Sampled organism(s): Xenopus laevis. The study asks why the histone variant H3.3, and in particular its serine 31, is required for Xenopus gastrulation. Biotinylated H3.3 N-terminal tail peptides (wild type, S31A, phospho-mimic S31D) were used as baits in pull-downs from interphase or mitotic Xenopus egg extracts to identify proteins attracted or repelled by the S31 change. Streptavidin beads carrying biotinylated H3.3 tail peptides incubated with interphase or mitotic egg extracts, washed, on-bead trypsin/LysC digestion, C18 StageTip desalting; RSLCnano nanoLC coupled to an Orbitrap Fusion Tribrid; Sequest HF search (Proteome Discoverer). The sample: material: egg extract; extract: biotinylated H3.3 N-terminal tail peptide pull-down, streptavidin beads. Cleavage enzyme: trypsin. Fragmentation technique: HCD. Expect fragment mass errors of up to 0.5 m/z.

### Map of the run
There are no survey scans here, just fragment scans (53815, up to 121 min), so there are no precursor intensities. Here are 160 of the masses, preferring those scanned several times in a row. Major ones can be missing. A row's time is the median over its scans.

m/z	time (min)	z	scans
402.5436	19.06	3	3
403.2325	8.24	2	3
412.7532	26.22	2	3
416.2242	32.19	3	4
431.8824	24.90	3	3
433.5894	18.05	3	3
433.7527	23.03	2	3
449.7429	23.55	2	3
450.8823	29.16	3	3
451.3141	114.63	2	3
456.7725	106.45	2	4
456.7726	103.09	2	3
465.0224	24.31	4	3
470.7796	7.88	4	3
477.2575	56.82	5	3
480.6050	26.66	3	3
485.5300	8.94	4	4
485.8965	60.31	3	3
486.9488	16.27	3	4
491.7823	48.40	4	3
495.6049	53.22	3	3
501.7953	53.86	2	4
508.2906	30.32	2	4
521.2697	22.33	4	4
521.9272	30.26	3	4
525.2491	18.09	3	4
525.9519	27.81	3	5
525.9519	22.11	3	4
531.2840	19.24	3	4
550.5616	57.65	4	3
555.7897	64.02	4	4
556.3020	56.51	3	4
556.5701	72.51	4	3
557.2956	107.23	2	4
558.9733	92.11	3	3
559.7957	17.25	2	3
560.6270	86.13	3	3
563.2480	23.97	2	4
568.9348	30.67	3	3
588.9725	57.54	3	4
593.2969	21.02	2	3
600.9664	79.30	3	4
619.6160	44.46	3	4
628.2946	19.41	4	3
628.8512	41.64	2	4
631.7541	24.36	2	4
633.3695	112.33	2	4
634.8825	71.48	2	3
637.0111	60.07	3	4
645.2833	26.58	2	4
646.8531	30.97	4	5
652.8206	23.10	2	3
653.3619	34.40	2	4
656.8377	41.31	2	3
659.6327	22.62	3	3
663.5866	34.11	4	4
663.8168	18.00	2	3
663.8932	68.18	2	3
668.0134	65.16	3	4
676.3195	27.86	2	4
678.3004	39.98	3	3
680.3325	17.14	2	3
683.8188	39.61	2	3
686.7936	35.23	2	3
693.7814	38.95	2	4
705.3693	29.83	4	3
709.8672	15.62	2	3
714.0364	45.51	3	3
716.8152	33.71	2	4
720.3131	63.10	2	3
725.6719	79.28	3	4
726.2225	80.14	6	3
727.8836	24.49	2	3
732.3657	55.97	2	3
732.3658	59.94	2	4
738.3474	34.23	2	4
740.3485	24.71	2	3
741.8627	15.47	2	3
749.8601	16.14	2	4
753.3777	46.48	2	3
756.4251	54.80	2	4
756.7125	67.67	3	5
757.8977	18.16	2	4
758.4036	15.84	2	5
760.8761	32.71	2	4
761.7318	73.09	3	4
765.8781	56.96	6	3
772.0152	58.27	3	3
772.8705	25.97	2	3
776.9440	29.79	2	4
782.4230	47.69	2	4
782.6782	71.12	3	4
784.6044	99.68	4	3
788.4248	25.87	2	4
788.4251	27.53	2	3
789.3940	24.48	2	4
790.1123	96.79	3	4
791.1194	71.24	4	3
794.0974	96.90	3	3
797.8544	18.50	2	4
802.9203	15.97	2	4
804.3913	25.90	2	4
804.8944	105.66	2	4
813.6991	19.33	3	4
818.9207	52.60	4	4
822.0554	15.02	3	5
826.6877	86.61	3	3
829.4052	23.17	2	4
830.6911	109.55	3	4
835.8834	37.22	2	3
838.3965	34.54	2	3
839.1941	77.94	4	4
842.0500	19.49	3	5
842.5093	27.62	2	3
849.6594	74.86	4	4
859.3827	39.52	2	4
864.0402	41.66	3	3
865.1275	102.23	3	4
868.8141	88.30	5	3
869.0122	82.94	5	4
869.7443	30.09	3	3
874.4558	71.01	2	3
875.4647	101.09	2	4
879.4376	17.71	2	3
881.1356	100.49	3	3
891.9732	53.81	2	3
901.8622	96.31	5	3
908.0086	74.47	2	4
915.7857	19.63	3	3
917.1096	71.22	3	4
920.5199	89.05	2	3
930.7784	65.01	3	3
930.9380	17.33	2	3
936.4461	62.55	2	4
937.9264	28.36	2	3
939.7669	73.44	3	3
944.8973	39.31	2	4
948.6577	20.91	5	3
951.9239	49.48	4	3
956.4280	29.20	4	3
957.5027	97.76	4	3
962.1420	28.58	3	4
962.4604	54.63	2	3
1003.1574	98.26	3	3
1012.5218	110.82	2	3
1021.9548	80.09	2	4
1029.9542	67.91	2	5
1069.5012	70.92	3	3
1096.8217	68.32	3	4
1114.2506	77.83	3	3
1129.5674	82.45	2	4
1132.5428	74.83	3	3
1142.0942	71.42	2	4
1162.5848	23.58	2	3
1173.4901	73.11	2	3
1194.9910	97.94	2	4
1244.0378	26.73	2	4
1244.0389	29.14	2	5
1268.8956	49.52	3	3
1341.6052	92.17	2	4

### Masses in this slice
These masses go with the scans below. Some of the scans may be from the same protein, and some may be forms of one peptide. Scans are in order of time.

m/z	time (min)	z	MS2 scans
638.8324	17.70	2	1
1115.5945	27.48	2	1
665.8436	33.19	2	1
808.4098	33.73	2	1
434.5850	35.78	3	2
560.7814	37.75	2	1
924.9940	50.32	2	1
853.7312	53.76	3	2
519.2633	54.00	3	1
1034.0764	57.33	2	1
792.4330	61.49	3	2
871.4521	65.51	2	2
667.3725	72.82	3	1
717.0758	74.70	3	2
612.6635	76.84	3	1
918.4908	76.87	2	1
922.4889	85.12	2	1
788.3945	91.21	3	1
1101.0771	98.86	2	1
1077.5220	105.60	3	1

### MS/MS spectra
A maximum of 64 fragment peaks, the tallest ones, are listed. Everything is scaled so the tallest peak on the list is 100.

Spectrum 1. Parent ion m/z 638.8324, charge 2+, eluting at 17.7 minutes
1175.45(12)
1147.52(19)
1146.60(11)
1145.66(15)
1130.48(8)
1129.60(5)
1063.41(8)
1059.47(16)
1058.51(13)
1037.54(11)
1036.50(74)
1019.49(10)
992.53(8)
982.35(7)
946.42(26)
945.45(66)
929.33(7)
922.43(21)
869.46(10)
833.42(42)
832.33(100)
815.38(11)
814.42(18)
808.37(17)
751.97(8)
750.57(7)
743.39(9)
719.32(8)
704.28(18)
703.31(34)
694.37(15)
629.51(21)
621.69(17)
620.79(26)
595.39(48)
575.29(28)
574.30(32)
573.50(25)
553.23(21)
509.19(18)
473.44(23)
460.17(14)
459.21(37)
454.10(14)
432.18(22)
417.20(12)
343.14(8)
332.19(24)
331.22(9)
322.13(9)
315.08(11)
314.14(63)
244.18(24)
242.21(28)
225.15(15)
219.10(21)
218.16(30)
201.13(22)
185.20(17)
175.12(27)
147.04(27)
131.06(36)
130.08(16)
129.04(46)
Fragment assignments: y1 at 175.12, b2-H2O at 201.13, b2 at 219.10, b3-H2O at 314.14, b3 at 332.19, a4 at 417.20, y4 at 459.21, y4+i at 460.17, y8^2 at 473.44, y10^2 at 573.50, y5 at 574.30, y6 at 703.31, y6+i at 704.28, y7-H2O at 814.42, y7 at 832.33, y7+i at 833.42, y8 at 945.45, y8+i at 946.42, y9 at 1058.51, y10 at 1145.66, y10+i at 1146.60
Hits:
1. MSLIEEDGVKR	99%
Protein: Alpha-1,4 glucan phosphorylase (pygl.S, Q63ZG6)

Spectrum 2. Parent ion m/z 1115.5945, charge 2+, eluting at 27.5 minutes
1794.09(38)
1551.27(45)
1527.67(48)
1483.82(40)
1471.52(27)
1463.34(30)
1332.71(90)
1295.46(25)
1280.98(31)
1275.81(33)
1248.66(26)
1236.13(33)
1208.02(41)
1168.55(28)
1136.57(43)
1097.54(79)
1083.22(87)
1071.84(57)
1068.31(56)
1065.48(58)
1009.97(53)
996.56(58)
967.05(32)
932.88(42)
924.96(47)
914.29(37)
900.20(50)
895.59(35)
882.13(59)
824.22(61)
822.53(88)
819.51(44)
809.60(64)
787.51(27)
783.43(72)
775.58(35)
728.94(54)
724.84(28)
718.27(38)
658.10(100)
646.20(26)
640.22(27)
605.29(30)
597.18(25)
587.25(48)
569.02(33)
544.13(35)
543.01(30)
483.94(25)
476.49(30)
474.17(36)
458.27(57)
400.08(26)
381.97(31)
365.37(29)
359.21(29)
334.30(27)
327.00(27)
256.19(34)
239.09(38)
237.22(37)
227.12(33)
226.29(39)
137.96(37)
Fragment assignments: none made
Hits: unknown

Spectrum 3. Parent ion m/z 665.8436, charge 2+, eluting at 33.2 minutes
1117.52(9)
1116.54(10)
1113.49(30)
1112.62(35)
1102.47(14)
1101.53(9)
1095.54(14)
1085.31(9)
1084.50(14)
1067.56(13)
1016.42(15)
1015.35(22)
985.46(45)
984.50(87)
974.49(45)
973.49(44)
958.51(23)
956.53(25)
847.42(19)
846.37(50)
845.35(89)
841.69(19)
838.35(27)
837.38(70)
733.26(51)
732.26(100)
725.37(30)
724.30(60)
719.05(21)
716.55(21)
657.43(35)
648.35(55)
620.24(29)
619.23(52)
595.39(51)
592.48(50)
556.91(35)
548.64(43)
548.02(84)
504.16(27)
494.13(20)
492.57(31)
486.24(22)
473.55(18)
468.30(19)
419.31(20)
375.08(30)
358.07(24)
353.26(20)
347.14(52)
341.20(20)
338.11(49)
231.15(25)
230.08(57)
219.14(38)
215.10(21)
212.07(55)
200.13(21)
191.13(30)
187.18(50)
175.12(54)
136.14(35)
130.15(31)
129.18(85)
Fragment assignments: imm. Y at 136.14, y1 at 175.12, a2 at 191.13, b2 at 219.14, y2 at 338.11, b3 at 347.14, y6^2 at 419.31, b4 at 494.13, y8^2 at 556.91, y9^2 at 592.48, y4 at 595.39, y5 at 724.30, y5+i at 725.37, y6 at 837.38, y6+i at 838.35, y7 at 984.50, y7+i at 985.46, y8-NH3 at 1095.54, y8 at 1112.62, y8+i at 1113.49
Hits:
1. FAQFLEKEYR	99%
Protein: a variant or close relative of Alpha-1,4 glucan phosphorylase (pygl.S, Q63ZG6)

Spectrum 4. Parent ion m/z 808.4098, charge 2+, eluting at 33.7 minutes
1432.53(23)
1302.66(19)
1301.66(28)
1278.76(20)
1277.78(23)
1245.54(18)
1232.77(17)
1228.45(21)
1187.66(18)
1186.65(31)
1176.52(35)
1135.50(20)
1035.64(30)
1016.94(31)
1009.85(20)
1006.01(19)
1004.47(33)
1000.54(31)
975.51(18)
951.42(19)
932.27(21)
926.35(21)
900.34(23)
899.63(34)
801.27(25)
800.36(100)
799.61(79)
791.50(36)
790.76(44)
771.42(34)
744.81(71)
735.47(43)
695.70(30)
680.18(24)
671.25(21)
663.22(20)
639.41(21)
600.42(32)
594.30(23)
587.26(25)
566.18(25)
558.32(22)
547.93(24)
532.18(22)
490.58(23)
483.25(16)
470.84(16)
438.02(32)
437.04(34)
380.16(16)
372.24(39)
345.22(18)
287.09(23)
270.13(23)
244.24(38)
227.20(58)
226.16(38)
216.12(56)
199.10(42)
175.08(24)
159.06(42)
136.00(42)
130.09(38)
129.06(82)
Fragment assignments: y1-H2O at 129.06, imm. W at 159.06, a2 at 287.09, y3 at 372.24, y4 at 558.32, y9^2 at 594.30, b10^2 at 671.25, b11^2 or y11-H2O^2 at 735.47, y6 at 771.42, precursor-H2O^2 at 799.61, precursor-NH3^2 at 800.36, y7 at 899.63, y8 at 1000.54, y9 at 1186.65, y9+i at 1187.66, y10 at 1301.66, y10+i at 1302.66
Hits:
1. QWDWTQGRWPKK	99%
Protein: Large ribosomal subunit protein uL22 (rpl17.L, Q7ZY53)

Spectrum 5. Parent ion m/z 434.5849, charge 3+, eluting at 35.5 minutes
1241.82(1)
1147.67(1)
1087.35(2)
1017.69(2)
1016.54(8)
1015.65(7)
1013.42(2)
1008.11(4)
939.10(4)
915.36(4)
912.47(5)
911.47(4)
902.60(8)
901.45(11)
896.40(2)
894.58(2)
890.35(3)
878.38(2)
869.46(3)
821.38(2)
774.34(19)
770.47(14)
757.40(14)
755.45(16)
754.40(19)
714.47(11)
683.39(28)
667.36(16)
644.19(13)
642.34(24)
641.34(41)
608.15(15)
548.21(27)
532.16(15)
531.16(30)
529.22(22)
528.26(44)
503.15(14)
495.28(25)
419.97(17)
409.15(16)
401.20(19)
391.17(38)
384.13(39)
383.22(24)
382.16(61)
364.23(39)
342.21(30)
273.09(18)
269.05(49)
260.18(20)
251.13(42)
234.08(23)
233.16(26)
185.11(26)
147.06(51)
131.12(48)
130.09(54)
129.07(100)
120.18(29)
Fragment assignments: imm. F at 120.18, y1-H2O at 129.07, y1 at 147.06, y2 at 260.18, b3-H2O at 269.05, b4-NH3 at 384.13, y3 at 391.17, b4 at 401.20, y4 at 528.26, b5 at 548.21, y5 at 641.34, y6 at 754.40, b7-NH3 at 757.40, b7 at 774.34, y7 at 901.45, b8 at 911.47, y8 at 1015.65
Hits:
1. KSANFLLHMLK	99%
Protein: Large ribosomal subunit protein uL22 (rpl17.L, Q7ZY53)

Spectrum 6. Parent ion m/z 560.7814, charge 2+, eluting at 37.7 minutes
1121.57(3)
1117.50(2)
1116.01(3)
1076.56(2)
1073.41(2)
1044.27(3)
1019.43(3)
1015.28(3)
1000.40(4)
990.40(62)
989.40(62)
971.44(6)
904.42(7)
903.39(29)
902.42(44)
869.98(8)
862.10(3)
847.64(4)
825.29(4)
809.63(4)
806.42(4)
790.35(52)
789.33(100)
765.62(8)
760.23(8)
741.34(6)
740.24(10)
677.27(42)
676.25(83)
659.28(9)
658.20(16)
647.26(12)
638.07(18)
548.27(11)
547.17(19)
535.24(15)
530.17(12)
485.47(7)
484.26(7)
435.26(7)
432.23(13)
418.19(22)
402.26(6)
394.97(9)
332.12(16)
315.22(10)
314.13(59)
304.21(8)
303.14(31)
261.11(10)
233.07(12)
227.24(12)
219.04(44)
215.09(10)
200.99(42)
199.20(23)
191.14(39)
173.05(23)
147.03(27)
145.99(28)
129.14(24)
Against scan 1, the neutral mass is about 156.10 Da lighter. Shared peaks include that scan's b2 and b3. Moved by the same mass: scan 1's y4 to 303.14 (y3 here), y5 to 418.19 (y4 here), y6 to 547.17 (y5 here), y7 to 676.25 (y6 here), y8 to 789.33 (y7 here).
Fragment assignments: y1-H2O at 129.14, y1 at 147.03, a2 at 191.14, b2-H2O at 200.99, b2 at 219.04, y3 at 303.14, b3-H2O at 314.13, b3 at 332.12, y4 at 418.19, y5-NH3 at 530.17, y5 at 547.17, y6-H2O at 658.20, y6 at 676.25, y6+i at 677.27, y7 at 789.33, y7+i at 790.35, y8 at 902.42, y8+i at 903.39, y9-H2O at 971.44, y9 at 989.40
Hits:
1. MSLIEEDGVK	99%
Protein: Alpha-1,4 glucan phosphorylase (pygl.S, Q63ZG6)

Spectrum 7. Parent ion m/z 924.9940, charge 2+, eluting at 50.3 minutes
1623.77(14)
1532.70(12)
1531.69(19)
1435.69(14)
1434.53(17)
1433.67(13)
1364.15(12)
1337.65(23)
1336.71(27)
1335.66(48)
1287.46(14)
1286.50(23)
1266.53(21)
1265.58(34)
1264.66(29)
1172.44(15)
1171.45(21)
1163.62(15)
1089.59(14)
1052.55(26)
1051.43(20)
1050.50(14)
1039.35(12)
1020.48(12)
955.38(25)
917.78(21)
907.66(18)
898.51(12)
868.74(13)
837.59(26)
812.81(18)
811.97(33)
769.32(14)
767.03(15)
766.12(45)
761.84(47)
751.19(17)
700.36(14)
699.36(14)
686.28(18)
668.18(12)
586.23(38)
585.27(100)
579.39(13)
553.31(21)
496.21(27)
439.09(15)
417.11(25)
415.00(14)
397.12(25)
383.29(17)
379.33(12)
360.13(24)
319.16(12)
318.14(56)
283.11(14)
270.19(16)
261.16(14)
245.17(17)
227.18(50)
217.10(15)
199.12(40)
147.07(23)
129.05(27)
Fragment assignments: y1-H2O at 129.05, y1 at 147.07, a2 at 199.12, b2 at 227.18, y2 at 261.16, y3 at 318.14, y4 at 417.11, b5-H2O at 496.21, b6-H2O at 553.31, y6 at 585.27, y6+i at 586.23, b7 at 686.28, y7 at 700.36, y15^2 at 761.84, y16^2 at 811.97, b9 at 898.51, y10 at 1050.50, y11 at 1163.62, b12 at 1264.66, y13 at 1335.66, y13+i at 1336.71, b15 at 1531.69, b15+i at 1532.70
Hits:
1. LITSVGDIVNHDPAVGNK	99%
Protein: Alpha-1,4 glucan phosphorylase (pygl.S, Q63ZG6)

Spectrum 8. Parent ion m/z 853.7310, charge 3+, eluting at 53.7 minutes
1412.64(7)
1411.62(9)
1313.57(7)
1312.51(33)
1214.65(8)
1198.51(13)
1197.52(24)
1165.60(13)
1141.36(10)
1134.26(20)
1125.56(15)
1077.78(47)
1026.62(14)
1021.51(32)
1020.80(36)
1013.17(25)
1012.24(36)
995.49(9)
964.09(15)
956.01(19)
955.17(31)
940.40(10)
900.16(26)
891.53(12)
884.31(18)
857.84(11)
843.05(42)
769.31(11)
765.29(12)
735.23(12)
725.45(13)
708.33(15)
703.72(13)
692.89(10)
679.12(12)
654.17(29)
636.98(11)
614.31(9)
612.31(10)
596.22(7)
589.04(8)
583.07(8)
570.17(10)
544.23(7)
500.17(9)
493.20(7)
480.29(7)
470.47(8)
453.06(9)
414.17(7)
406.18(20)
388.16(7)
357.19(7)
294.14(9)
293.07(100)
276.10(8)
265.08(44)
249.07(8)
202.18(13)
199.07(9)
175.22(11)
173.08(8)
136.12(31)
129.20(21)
Fragment assignments: imm. Y at 136.12, a2 at 265.08, b2 at 293.07, b3-H2O at 388.16, b3 at 406.18, y4 at 480.29, y6 at 654.17, b14-H2O^2 at 765.29, y7 at 769.31, y16^2 at 843.05, y8 at 884.31, y17^2 at 900.16, y18^2 at 964.09, y9 at 1012.24, y9+i at 1013.17, y19^2 at 1020.80, y20^2 at 1077.78, y21^2 at 1134.26, y11 at 1197.52, y12 at 1312.51, y12+i at 1313.57, y13 at 1411.62, y13+i at 1412.64
Hits:
1. YEIINQNGCLVDGKQDDSSSAFR	99%
Protein: Zona pellucida sperm-binding protein 3 (XELAEV_18019354mg, A0A974HUC6)

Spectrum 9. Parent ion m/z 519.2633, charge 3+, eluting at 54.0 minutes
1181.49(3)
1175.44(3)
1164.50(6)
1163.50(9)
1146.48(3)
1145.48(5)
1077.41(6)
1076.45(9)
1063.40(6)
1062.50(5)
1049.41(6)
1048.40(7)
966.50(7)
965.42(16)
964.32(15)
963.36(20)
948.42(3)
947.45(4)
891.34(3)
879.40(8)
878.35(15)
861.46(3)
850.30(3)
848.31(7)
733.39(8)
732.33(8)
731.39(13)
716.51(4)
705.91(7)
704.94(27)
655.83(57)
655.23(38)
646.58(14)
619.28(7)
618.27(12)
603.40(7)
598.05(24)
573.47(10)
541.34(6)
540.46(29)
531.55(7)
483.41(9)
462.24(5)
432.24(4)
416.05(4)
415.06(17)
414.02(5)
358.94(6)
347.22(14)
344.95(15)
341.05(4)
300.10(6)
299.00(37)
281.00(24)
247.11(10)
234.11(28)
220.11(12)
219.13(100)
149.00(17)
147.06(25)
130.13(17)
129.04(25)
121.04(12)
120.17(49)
Fragment assignments: imm. F at 120.17, y1-H2O at 129.04, y1 at 147.06, a2 at 219.13, y2 at 234.11, b2 at 247.11, y3 at 347.22, y4 at 462.24, y8^2 at 483.41, y9^2 at 540.46, y10^2 at 598.05, y5 at 618.27, y11^2 at 655.23, y12^2 at 704.94, y6 at 731.39, y7-NH3 at 861.46, y7 at 878.35, y7+i at 879.40, y8-H2O at 947.45, y8-H2O+i at 948.42, y8 at 965.42, y8+i at 966.50, y9-NH3 at 1062.50, b9-H2O at 1076.45, b9-H2O+i at 1077.41
Hits:
1. FVDDNSFIRDISK	99%
Protein: Alpha-1,4 glucan phosphorylase (pygl.S, Q63ZG6)

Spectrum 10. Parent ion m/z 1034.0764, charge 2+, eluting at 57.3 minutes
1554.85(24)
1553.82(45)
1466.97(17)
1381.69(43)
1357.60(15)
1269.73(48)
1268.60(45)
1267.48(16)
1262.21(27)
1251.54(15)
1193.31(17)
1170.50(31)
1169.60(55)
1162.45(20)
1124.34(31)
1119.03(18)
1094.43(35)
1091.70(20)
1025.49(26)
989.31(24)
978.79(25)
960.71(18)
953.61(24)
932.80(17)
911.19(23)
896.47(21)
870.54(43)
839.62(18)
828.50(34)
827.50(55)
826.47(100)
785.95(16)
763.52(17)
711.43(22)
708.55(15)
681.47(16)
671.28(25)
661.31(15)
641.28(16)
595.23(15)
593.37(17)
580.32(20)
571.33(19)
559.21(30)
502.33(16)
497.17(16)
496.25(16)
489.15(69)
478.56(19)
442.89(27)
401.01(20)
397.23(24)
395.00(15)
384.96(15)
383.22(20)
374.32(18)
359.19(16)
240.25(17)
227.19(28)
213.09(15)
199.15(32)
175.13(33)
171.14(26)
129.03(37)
Fragment assignments: y1-H2O at 129.03, a2 at 199.15, b2 at 227.19, b4-H2O at 397.23, b5-H2O at 496.25, y4 at 502.33, y5 at 559.21, b6 at 571.33, y6-NH3 at 641.28, y7-H2O at 711.43, y8 at 826.47, y8+i at 827.50, y17^2 or a9 at 870.54, y11 at 1169.60, y11+i at 1170.50, y12 at 1268.60, y13 at 1381.69, y15 at 1553.82, y15+i at 1554.85
Hits:
1. LITSVGDIVNNDPAVGNKLK	99%
Protein: a variant or close relative of Alpha-1,4 glucan phosphorylase (pygl.S, Q63ZG6)

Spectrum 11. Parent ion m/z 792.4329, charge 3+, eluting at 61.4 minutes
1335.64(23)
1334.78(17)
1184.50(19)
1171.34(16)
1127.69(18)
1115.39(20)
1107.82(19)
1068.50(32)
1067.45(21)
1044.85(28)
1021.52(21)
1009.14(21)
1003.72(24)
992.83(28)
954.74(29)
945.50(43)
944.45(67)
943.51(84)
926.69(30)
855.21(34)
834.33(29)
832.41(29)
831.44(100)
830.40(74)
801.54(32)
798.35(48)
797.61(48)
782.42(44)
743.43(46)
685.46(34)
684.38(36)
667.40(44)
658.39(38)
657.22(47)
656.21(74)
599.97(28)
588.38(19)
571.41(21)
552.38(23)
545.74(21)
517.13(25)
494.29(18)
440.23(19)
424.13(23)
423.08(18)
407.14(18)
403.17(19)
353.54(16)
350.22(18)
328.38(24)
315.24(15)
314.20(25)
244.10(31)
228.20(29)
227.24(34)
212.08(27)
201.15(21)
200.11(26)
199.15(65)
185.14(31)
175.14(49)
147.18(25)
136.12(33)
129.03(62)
Fragment assignments: y1 at 175.14, a2 at 199.15, b2 at 227.24, b3 at 314.20, y3 at 403.17, b8^2 at 440.23, b5 at 571.41, y6 at 656.21, b12^2 at 667.40, y7 at 743.43, b7 at 782.42, y15^2 at 797.61, y8 at 830.40, y9 at 943.51
Hits:
1. LLSKEPNPPIDEVISSPGVVER	99%
Protein: a variant or close relative of Importin subunit alpha (kpna6.L, Q70PC5)

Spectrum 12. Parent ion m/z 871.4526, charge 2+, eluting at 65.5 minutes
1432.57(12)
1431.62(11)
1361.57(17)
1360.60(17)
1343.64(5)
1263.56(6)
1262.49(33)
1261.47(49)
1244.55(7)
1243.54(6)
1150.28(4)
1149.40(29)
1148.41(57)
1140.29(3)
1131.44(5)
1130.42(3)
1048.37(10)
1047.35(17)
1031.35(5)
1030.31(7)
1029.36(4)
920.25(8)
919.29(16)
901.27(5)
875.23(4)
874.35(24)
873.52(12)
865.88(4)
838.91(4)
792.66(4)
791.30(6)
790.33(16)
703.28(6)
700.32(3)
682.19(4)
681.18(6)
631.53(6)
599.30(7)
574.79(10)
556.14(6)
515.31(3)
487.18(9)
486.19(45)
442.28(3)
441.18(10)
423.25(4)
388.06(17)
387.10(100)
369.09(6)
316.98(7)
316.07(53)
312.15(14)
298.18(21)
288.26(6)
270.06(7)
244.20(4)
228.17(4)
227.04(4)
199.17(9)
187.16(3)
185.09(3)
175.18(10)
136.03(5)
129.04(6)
Fragment assignments: none made
Hits: no peptide assigned

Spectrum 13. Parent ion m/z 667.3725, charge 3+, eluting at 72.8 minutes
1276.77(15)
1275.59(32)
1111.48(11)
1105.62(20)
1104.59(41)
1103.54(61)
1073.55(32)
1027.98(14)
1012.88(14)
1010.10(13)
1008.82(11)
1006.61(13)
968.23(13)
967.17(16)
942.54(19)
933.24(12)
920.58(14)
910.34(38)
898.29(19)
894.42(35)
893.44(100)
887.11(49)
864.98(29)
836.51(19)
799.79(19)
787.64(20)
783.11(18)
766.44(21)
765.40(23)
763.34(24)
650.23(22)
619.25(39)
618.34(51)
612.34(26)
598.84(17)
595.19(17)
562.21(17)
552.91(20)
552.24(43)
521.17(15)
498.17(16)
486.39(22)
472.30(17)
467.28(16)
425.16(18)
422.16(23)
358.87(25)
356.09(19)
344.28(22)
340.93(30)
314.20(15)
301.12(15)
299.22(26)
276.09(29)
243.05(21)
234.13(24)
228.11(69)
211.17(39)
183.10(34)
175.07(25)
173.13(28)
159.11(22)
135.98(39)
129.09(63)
Fragment assignments: y1-H2O at 129.09, b2 at 228.11, b3 at 299.22, y3 at 422.16, b10^2 at 498.17, y4 at 521.17, y10^2 at 552.24, b6-NH3 at 595.19, b6 at 612.34, y5 at 618.34, y6 at 765.40, y7 at 836.51, y17^2 at 887.11, y8 at 893.44, y8+i at 894.42, y9 at 1006.61, y10 at 1103.54, y10+i at 1104.59, y12 at 1275.59, y12+i at 1276.77
Hits:
1. VQAANQLGDPLGAFPVFKK	99%
Protein: N-alpha-acetyltransferase 40 (naa40, Q6NUH2)

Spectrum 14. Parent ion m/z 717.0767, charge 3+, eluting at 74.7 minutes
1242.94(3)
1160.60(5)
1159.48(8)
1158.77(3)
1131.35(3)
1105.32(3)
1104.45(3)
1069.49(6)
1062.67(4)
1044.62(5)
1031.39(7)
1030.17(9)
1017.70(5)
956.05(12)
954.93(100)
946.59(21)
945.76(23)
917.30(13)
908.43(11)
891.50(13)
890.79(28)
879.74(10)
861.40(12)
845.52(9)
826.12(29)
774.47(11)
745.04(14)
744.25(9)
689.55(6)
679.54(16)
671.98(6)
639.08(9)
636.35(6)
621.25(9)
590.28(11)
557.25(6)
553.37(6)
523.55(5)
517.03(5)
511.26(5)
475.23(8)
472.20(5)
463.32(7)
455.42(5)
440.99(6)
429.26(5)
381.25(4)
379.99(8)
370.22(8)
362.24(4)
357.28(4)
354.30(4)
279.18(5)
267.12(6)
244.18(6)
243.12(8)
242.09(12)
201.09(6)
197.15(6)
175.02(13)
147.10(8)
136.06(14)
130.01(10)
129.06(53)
Fragment assignments: imm. Y at 136.06, y1 at 175.02, b2 at 242.09, y4^2 at 279.18, b3 at 370.22, y4 at 557.25, y11^2 at 621.25, y17^3 at 679.54, y13^2 at 744.25, y14^2 at 826.12, y15^2 at 890.79, b7-NH3 at 891.50, b7 at 908.43, y16^2 at 954.93
Hits:
1. LKQEYFVVAASLQDIIRR	90%
Protein: Alpha-1,4 glucan phosphorylase (pygl.S, Q63ZG6)

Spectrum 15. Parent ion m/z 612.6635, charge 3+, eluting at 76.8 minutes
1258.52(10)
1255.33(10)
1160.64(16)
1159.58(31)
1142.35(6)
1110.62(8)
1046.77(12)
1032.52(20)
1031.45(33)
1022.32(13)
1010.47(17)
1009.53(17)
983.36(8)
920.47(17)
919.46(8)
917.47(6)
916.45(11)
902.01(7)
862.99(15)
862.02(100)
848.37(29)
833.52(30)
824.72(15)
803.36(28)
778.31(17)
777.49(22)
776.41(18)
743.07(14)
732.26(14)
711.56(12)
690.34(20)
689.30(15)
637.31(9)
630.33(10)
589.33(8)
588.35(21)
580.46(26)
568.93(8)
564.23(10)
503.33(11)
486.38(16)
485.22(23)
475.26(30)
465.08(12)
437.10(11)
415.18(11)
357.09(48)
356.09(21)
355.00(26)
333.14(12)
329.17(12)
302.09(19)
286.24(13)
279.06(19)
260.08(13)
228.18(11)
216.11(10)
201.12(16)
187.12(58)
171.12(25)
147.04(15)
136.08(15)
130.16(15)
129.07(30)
Fragment assignments: y1-H2O at 129.07, imm. Y at 136.08, y1 at 147.04, b2 at 171.12, y2 at 260.08, b4 at 415.18, y4 at 475.26, y10^2 at 580.46, y5 at 588.35, y5+i at 589.33, y11^2 at 630.33, y12^2 at 711.56, y7 at 803.36, y14^2 at 833.52, y15^2 at 862.02, y8 at 916.45, y8+i at 917.47, b8 at 920.47, y9 at 1031.45, y9+i at 1032.52, y10 at 1159.58, y10+i at 1160.64, y11 at 1258.52
Hits:
1. IGEDYVKDLSQLSQLK	99%
Protein: a variant or close relative of Alpha-1,4 glucan phosphorylase (pygl.S, Q63ZG6)

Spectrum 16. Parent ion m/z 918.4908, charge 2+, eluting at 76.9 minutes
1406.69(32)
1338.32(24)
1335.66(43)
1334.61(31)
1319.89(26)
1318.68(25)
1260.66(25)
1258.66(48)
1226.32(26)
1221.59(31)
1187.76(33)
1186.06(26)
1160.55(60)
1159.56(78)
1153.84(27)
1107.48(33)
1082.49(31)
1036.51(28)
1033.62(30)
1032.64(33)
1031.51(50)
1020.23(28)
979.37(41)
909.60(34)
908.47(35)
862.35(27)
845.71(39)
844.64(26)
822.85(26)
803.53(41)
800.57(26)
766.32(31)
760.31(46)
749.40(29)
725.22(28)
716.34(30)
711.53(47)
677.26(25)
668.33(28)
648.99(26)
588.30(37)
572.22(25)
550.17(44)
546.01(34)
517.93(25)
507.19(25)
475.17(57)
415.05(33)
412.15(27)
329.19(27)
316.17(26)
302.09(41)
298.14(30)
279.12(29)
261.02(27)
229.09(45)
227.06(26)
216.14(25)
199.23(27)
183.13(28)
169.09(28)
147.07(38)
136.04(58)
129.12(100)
The same neutral mass as scan 15, in a different charge state and at about the same time. Shared peaks include scan 15's y4, y5, y7, y9, y10, y11, y12^2 and y15^2.
Fragment assignments: y1-H2O at 129.12, imm. Y at 136.04, y1 at 147.07, b4 at 415.05, y4 at 475.17, y9-H2O^2 at 507.19, a5 at 550.17, y5 at 588.30, b6 at 677.26, y12^2 at 711.53, y6 at 716.34, y7 at 803.53, y15^2 at 862.35, y9 at 1031.51, y9+i at 1032.64, y10 at 1159.56, y10+i at 1160.55, y11 at 1258.66
Hits:
1. IGEDYVKDLSQLSQLK	99%
Protein: a variant or close relative of Alpha-1,4 glucan phosphorylase (pygl.S, Q63ZG6)

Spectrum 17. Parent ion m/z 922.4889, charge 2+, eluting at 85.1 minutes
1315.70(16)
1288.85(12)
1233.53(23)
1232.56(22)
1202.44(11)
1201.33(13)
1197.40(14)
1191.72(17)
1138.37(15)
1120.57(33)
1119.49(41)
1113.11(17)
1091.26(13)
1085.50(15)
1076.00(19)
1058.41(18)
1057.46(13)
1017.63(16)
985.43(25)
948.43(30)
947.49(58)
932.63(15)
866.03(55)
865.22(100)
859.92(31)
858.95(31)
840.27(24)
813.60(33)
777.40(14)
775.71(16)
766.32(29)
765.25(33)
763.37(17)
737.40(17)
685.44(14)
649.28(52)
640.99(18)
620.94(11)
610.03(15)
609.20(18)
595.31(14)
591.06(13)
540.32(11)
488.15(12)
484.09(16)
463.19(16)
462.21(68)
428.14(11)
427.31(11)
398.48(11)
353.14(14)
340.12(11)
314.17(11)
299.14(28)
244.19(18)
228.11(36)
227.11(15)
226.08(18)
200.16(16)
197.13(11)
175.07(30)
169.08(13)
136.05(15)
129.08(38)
Fragment assignments: y1-H2O at 129.08, a2 at 200.16, b2 at 228.11, b3 at 299.14, b4-NH3 at 353.14, y4 at 462.21, y4+i at 463.19, b5 at 484.09, b6-NH3 at 595.31, y5 at 609.20, y7 at 737.40, b8-NH3 at 765.25, y9 at 947.49, y9+i at 948.43, y11 at 1119.49, y11+i at 1120.57, y12 at 1232.56
Hits:
1. VQAANQLGDPLGAFPAFK	99%
Protein: a variant or close relative of N-alpha-acetyltransferase 40 (naa40, Q6NUH2)

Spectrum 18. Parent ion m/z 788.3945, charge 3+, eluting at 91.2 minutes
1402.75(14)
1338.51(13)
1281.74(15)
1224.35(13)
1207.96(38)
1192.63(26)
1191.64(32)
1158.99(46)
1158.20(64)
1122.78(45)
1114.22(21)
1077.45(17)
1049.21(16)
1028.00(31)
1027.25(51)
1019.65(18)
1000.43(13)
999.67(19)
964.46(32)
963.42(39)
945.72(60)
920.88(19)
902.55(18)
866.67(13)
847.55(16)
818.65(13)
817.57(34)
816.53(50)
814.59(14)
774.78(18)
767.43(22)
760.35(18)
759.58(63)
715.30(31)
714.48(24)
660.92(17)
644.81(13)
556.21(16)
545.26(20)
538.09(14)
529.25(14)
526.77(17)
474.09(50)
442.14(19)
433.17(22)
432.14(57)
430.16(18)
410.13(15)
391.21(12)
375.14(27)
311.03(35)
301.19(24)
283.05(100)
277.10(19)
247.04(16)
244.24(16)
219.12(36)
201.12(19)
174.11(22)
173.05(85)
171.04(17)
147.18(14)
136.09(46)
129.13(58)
Fragment assignments: y1-H2O at 129.13, y1 at 147.18, b11^2 at 644.81, b13^2 at 774.78, y6 at 816.53, y7 at 963.42
Hits:
1. QPDLFKDVVNMLM[Oxidation]NHDRFK	25%
2. QPDLFKDVVNM[Oxidation]LMNHDRFK	5%
Protein: a variant or close relative of Alpha-1,4 glucan phosphorylase (pygl.S, Q63ZG6), if the peptide is right

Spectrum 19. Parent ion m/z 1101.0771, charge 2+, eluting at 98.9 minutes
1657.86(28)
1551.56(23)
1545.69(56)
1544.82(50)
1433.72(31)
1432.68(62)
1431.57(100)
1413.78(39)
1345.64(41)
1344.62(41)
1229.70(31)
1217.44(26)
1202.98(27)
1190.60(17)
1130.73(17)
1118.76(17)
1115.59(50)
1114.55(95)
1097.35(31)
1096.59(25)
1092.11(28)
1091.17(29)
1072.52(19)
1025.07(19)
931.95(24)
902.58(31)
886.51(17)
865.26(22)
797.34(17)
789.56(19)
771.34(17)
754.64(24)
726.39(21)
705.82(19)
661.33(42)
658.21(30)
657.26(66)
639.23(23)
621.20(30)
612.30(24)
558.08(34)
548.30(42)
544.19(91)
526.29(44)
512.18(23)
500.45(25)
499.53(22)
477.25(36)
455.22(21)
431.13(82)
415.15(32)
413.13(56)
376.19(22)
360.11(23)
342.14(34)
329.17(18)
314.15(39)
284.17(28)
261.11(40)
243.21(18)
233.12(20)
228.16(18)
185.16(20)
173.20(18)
Fragment assignments: a2 at 233.12, b2 at 261.11, b3-H2O at 342.14, b3 at 360.11, y3 at 376.19, b4-H2O at 413.13, b4 at 431.13, y4 at 477.25, b5-H2O at 526.29, b5 at 544.19, y5 at 548.30, y10^2 at 558.08, b6-H2O at 639.23, b6 at 657.26, b6+i at 658.21, y6 at 661.33, y7-H2O at 771.34, y7 at 789.56, y8 at 902.58, y10-H2O at 1096.59, y10 at 1114.55, y10+i at 1115.59, y11 at 1229.70, y12 at 1344.62, y12+i at 1345.64, y13 at 1431.57, y13+i at 1432.68, y14 at 1544.82, y14+i at 1545.69, y15 at 1657.86
Hits:
1. EMVALLLSDDPDLQLATTQK	99%
Protein: Importin subunit alpha (kpna6.L, Q70PC5)

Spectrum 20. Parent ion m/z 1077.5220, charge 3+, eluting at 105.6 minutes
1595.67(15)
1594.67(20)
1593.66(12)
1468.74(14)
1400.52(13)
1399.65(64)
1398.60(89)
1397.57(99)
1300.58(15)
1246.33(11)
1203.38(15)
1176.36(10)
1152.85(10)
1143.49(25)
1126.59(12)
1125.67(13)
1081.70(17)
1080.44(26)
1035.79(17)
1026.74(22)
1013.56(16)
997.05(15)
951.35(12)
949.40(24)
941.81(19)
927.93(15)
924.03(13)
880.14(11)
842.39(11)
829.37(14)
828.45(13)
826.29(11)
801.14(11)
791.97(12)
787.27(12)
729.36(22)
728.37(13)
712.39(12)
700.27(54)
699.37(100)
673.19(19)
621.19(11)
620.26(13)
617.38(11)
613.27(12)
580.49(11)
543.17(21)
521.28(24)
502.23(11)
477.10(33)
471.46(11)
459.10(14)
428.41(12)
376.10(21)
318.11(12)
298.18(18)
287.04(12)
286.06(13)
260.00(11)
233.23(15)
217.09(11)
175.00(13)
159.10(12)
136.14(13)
Fragment assignments: imm. Y at 136.14, imm. W at 159.10, y1 at 175.00, b2 at 286.06, b4 at 502.23, y4 at 521.28, b10^2 at 580.49, b5-NH3 at 613.27, y5 at 620.26, y12^2 at 699.37, b6-NH3 at 712.39, b6 at 729.36, b7 at 828.45, y8 at 949.40, y18^2 at 1035.79, y9 at 1080.44, y11 at 1300.58, y12 at 1397.57, y12+i at 1398.60, y14 at 1593.66
Hits:
1. WVDTQVVLAM[Oxidation]PYDTPVPGYMNNTVNTMR at M+2	90%
Protein: Alpha-1,4 glucan phosphorylase (pygl.S, Q63ZG6)

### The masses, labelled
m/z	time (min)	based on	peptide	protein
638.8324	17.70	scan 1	MSLIEEDGVKR	pygl.S
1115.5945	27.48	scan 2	unassigned	-
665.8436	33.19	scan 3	FAQFLEKEYR	a variant or close relative of pygl.S
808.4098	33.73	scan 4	QWDWTQGRWPKK	rpl17.L
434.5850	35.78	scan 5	KSANFLLHMLK	rpl17.L
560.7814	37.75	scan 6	MSLIEEDGVK	pygl.S
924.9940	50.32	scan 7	LITSVGDIVNHDPAVGNK	pygl.S
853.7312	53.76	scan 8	YEIINQNGCLVDGKQDDSSSAFR	Zona pellucida sperm-binding protein 3 (A0A974HUC6)
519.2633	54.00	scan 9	FVDDNSFIRDISK	pygl.S
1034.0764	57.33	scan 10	LITSVGDIVNNDPAVGNKLK	a variant or close relative of pygl.S
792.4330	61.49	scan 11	LLSKEPNPPIDEVISSPGVVER	a variant or close relative of kpna6.L
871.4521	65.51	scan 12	unassigned	-
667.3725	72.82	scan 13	VQAANQLGDPLGAFPVFKK	naa40
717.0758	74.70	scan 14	LKQEYFVVAASLQDIIRR	pygl.S
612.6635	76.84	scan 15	IGEDYVKDLSQLSQLK	a variant or close relative of pygl.S
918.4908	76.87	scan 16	IGEDYVKDLSQLSQLK	a variant or close relative of pygl.S
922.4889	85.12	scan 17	VQAANQLGDPLGAFPAFK	a variant or close relative of naa40
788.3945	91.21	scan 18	QPDLFKDVVNMLM[Oxidation]NHDRFK (only a guess)	a variant or close relative of pygl.S, if the peptide is right
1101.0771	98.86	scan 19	EMVALLLSDDPDLQLATTQK	kpna6.L
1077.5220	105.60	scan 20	WVDTQVVLAM[Oxidation]PYDTPVPGYMNNTVNTMR at M+2	pygl.S

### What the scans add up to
- Scans 1, 3, 6, 7, 9, 10, 14, 15, 16 and 20: 9 peptides of Alpha-1,4 glucan phosphorylase (pygl.S, Q63ZG6) or of its close relatives. Scan 18 may belong here too.
- Scans 4 and 5: 2 peptides of Large ribosomal subunit protein uL22 (rpl17.L, Q7ZY53). These scans cover residues 78-99 of its 187 residues.
- Scans 11 and 19: 2 peptides of Importin subunit alpha (kpna6.L, Q70PC5) or of its close relatives.
- Scans 13 and 17: 2 peptides of N-alpha-acetyltransferase 40 (naa40, Q6NUH2) or of its close relatives.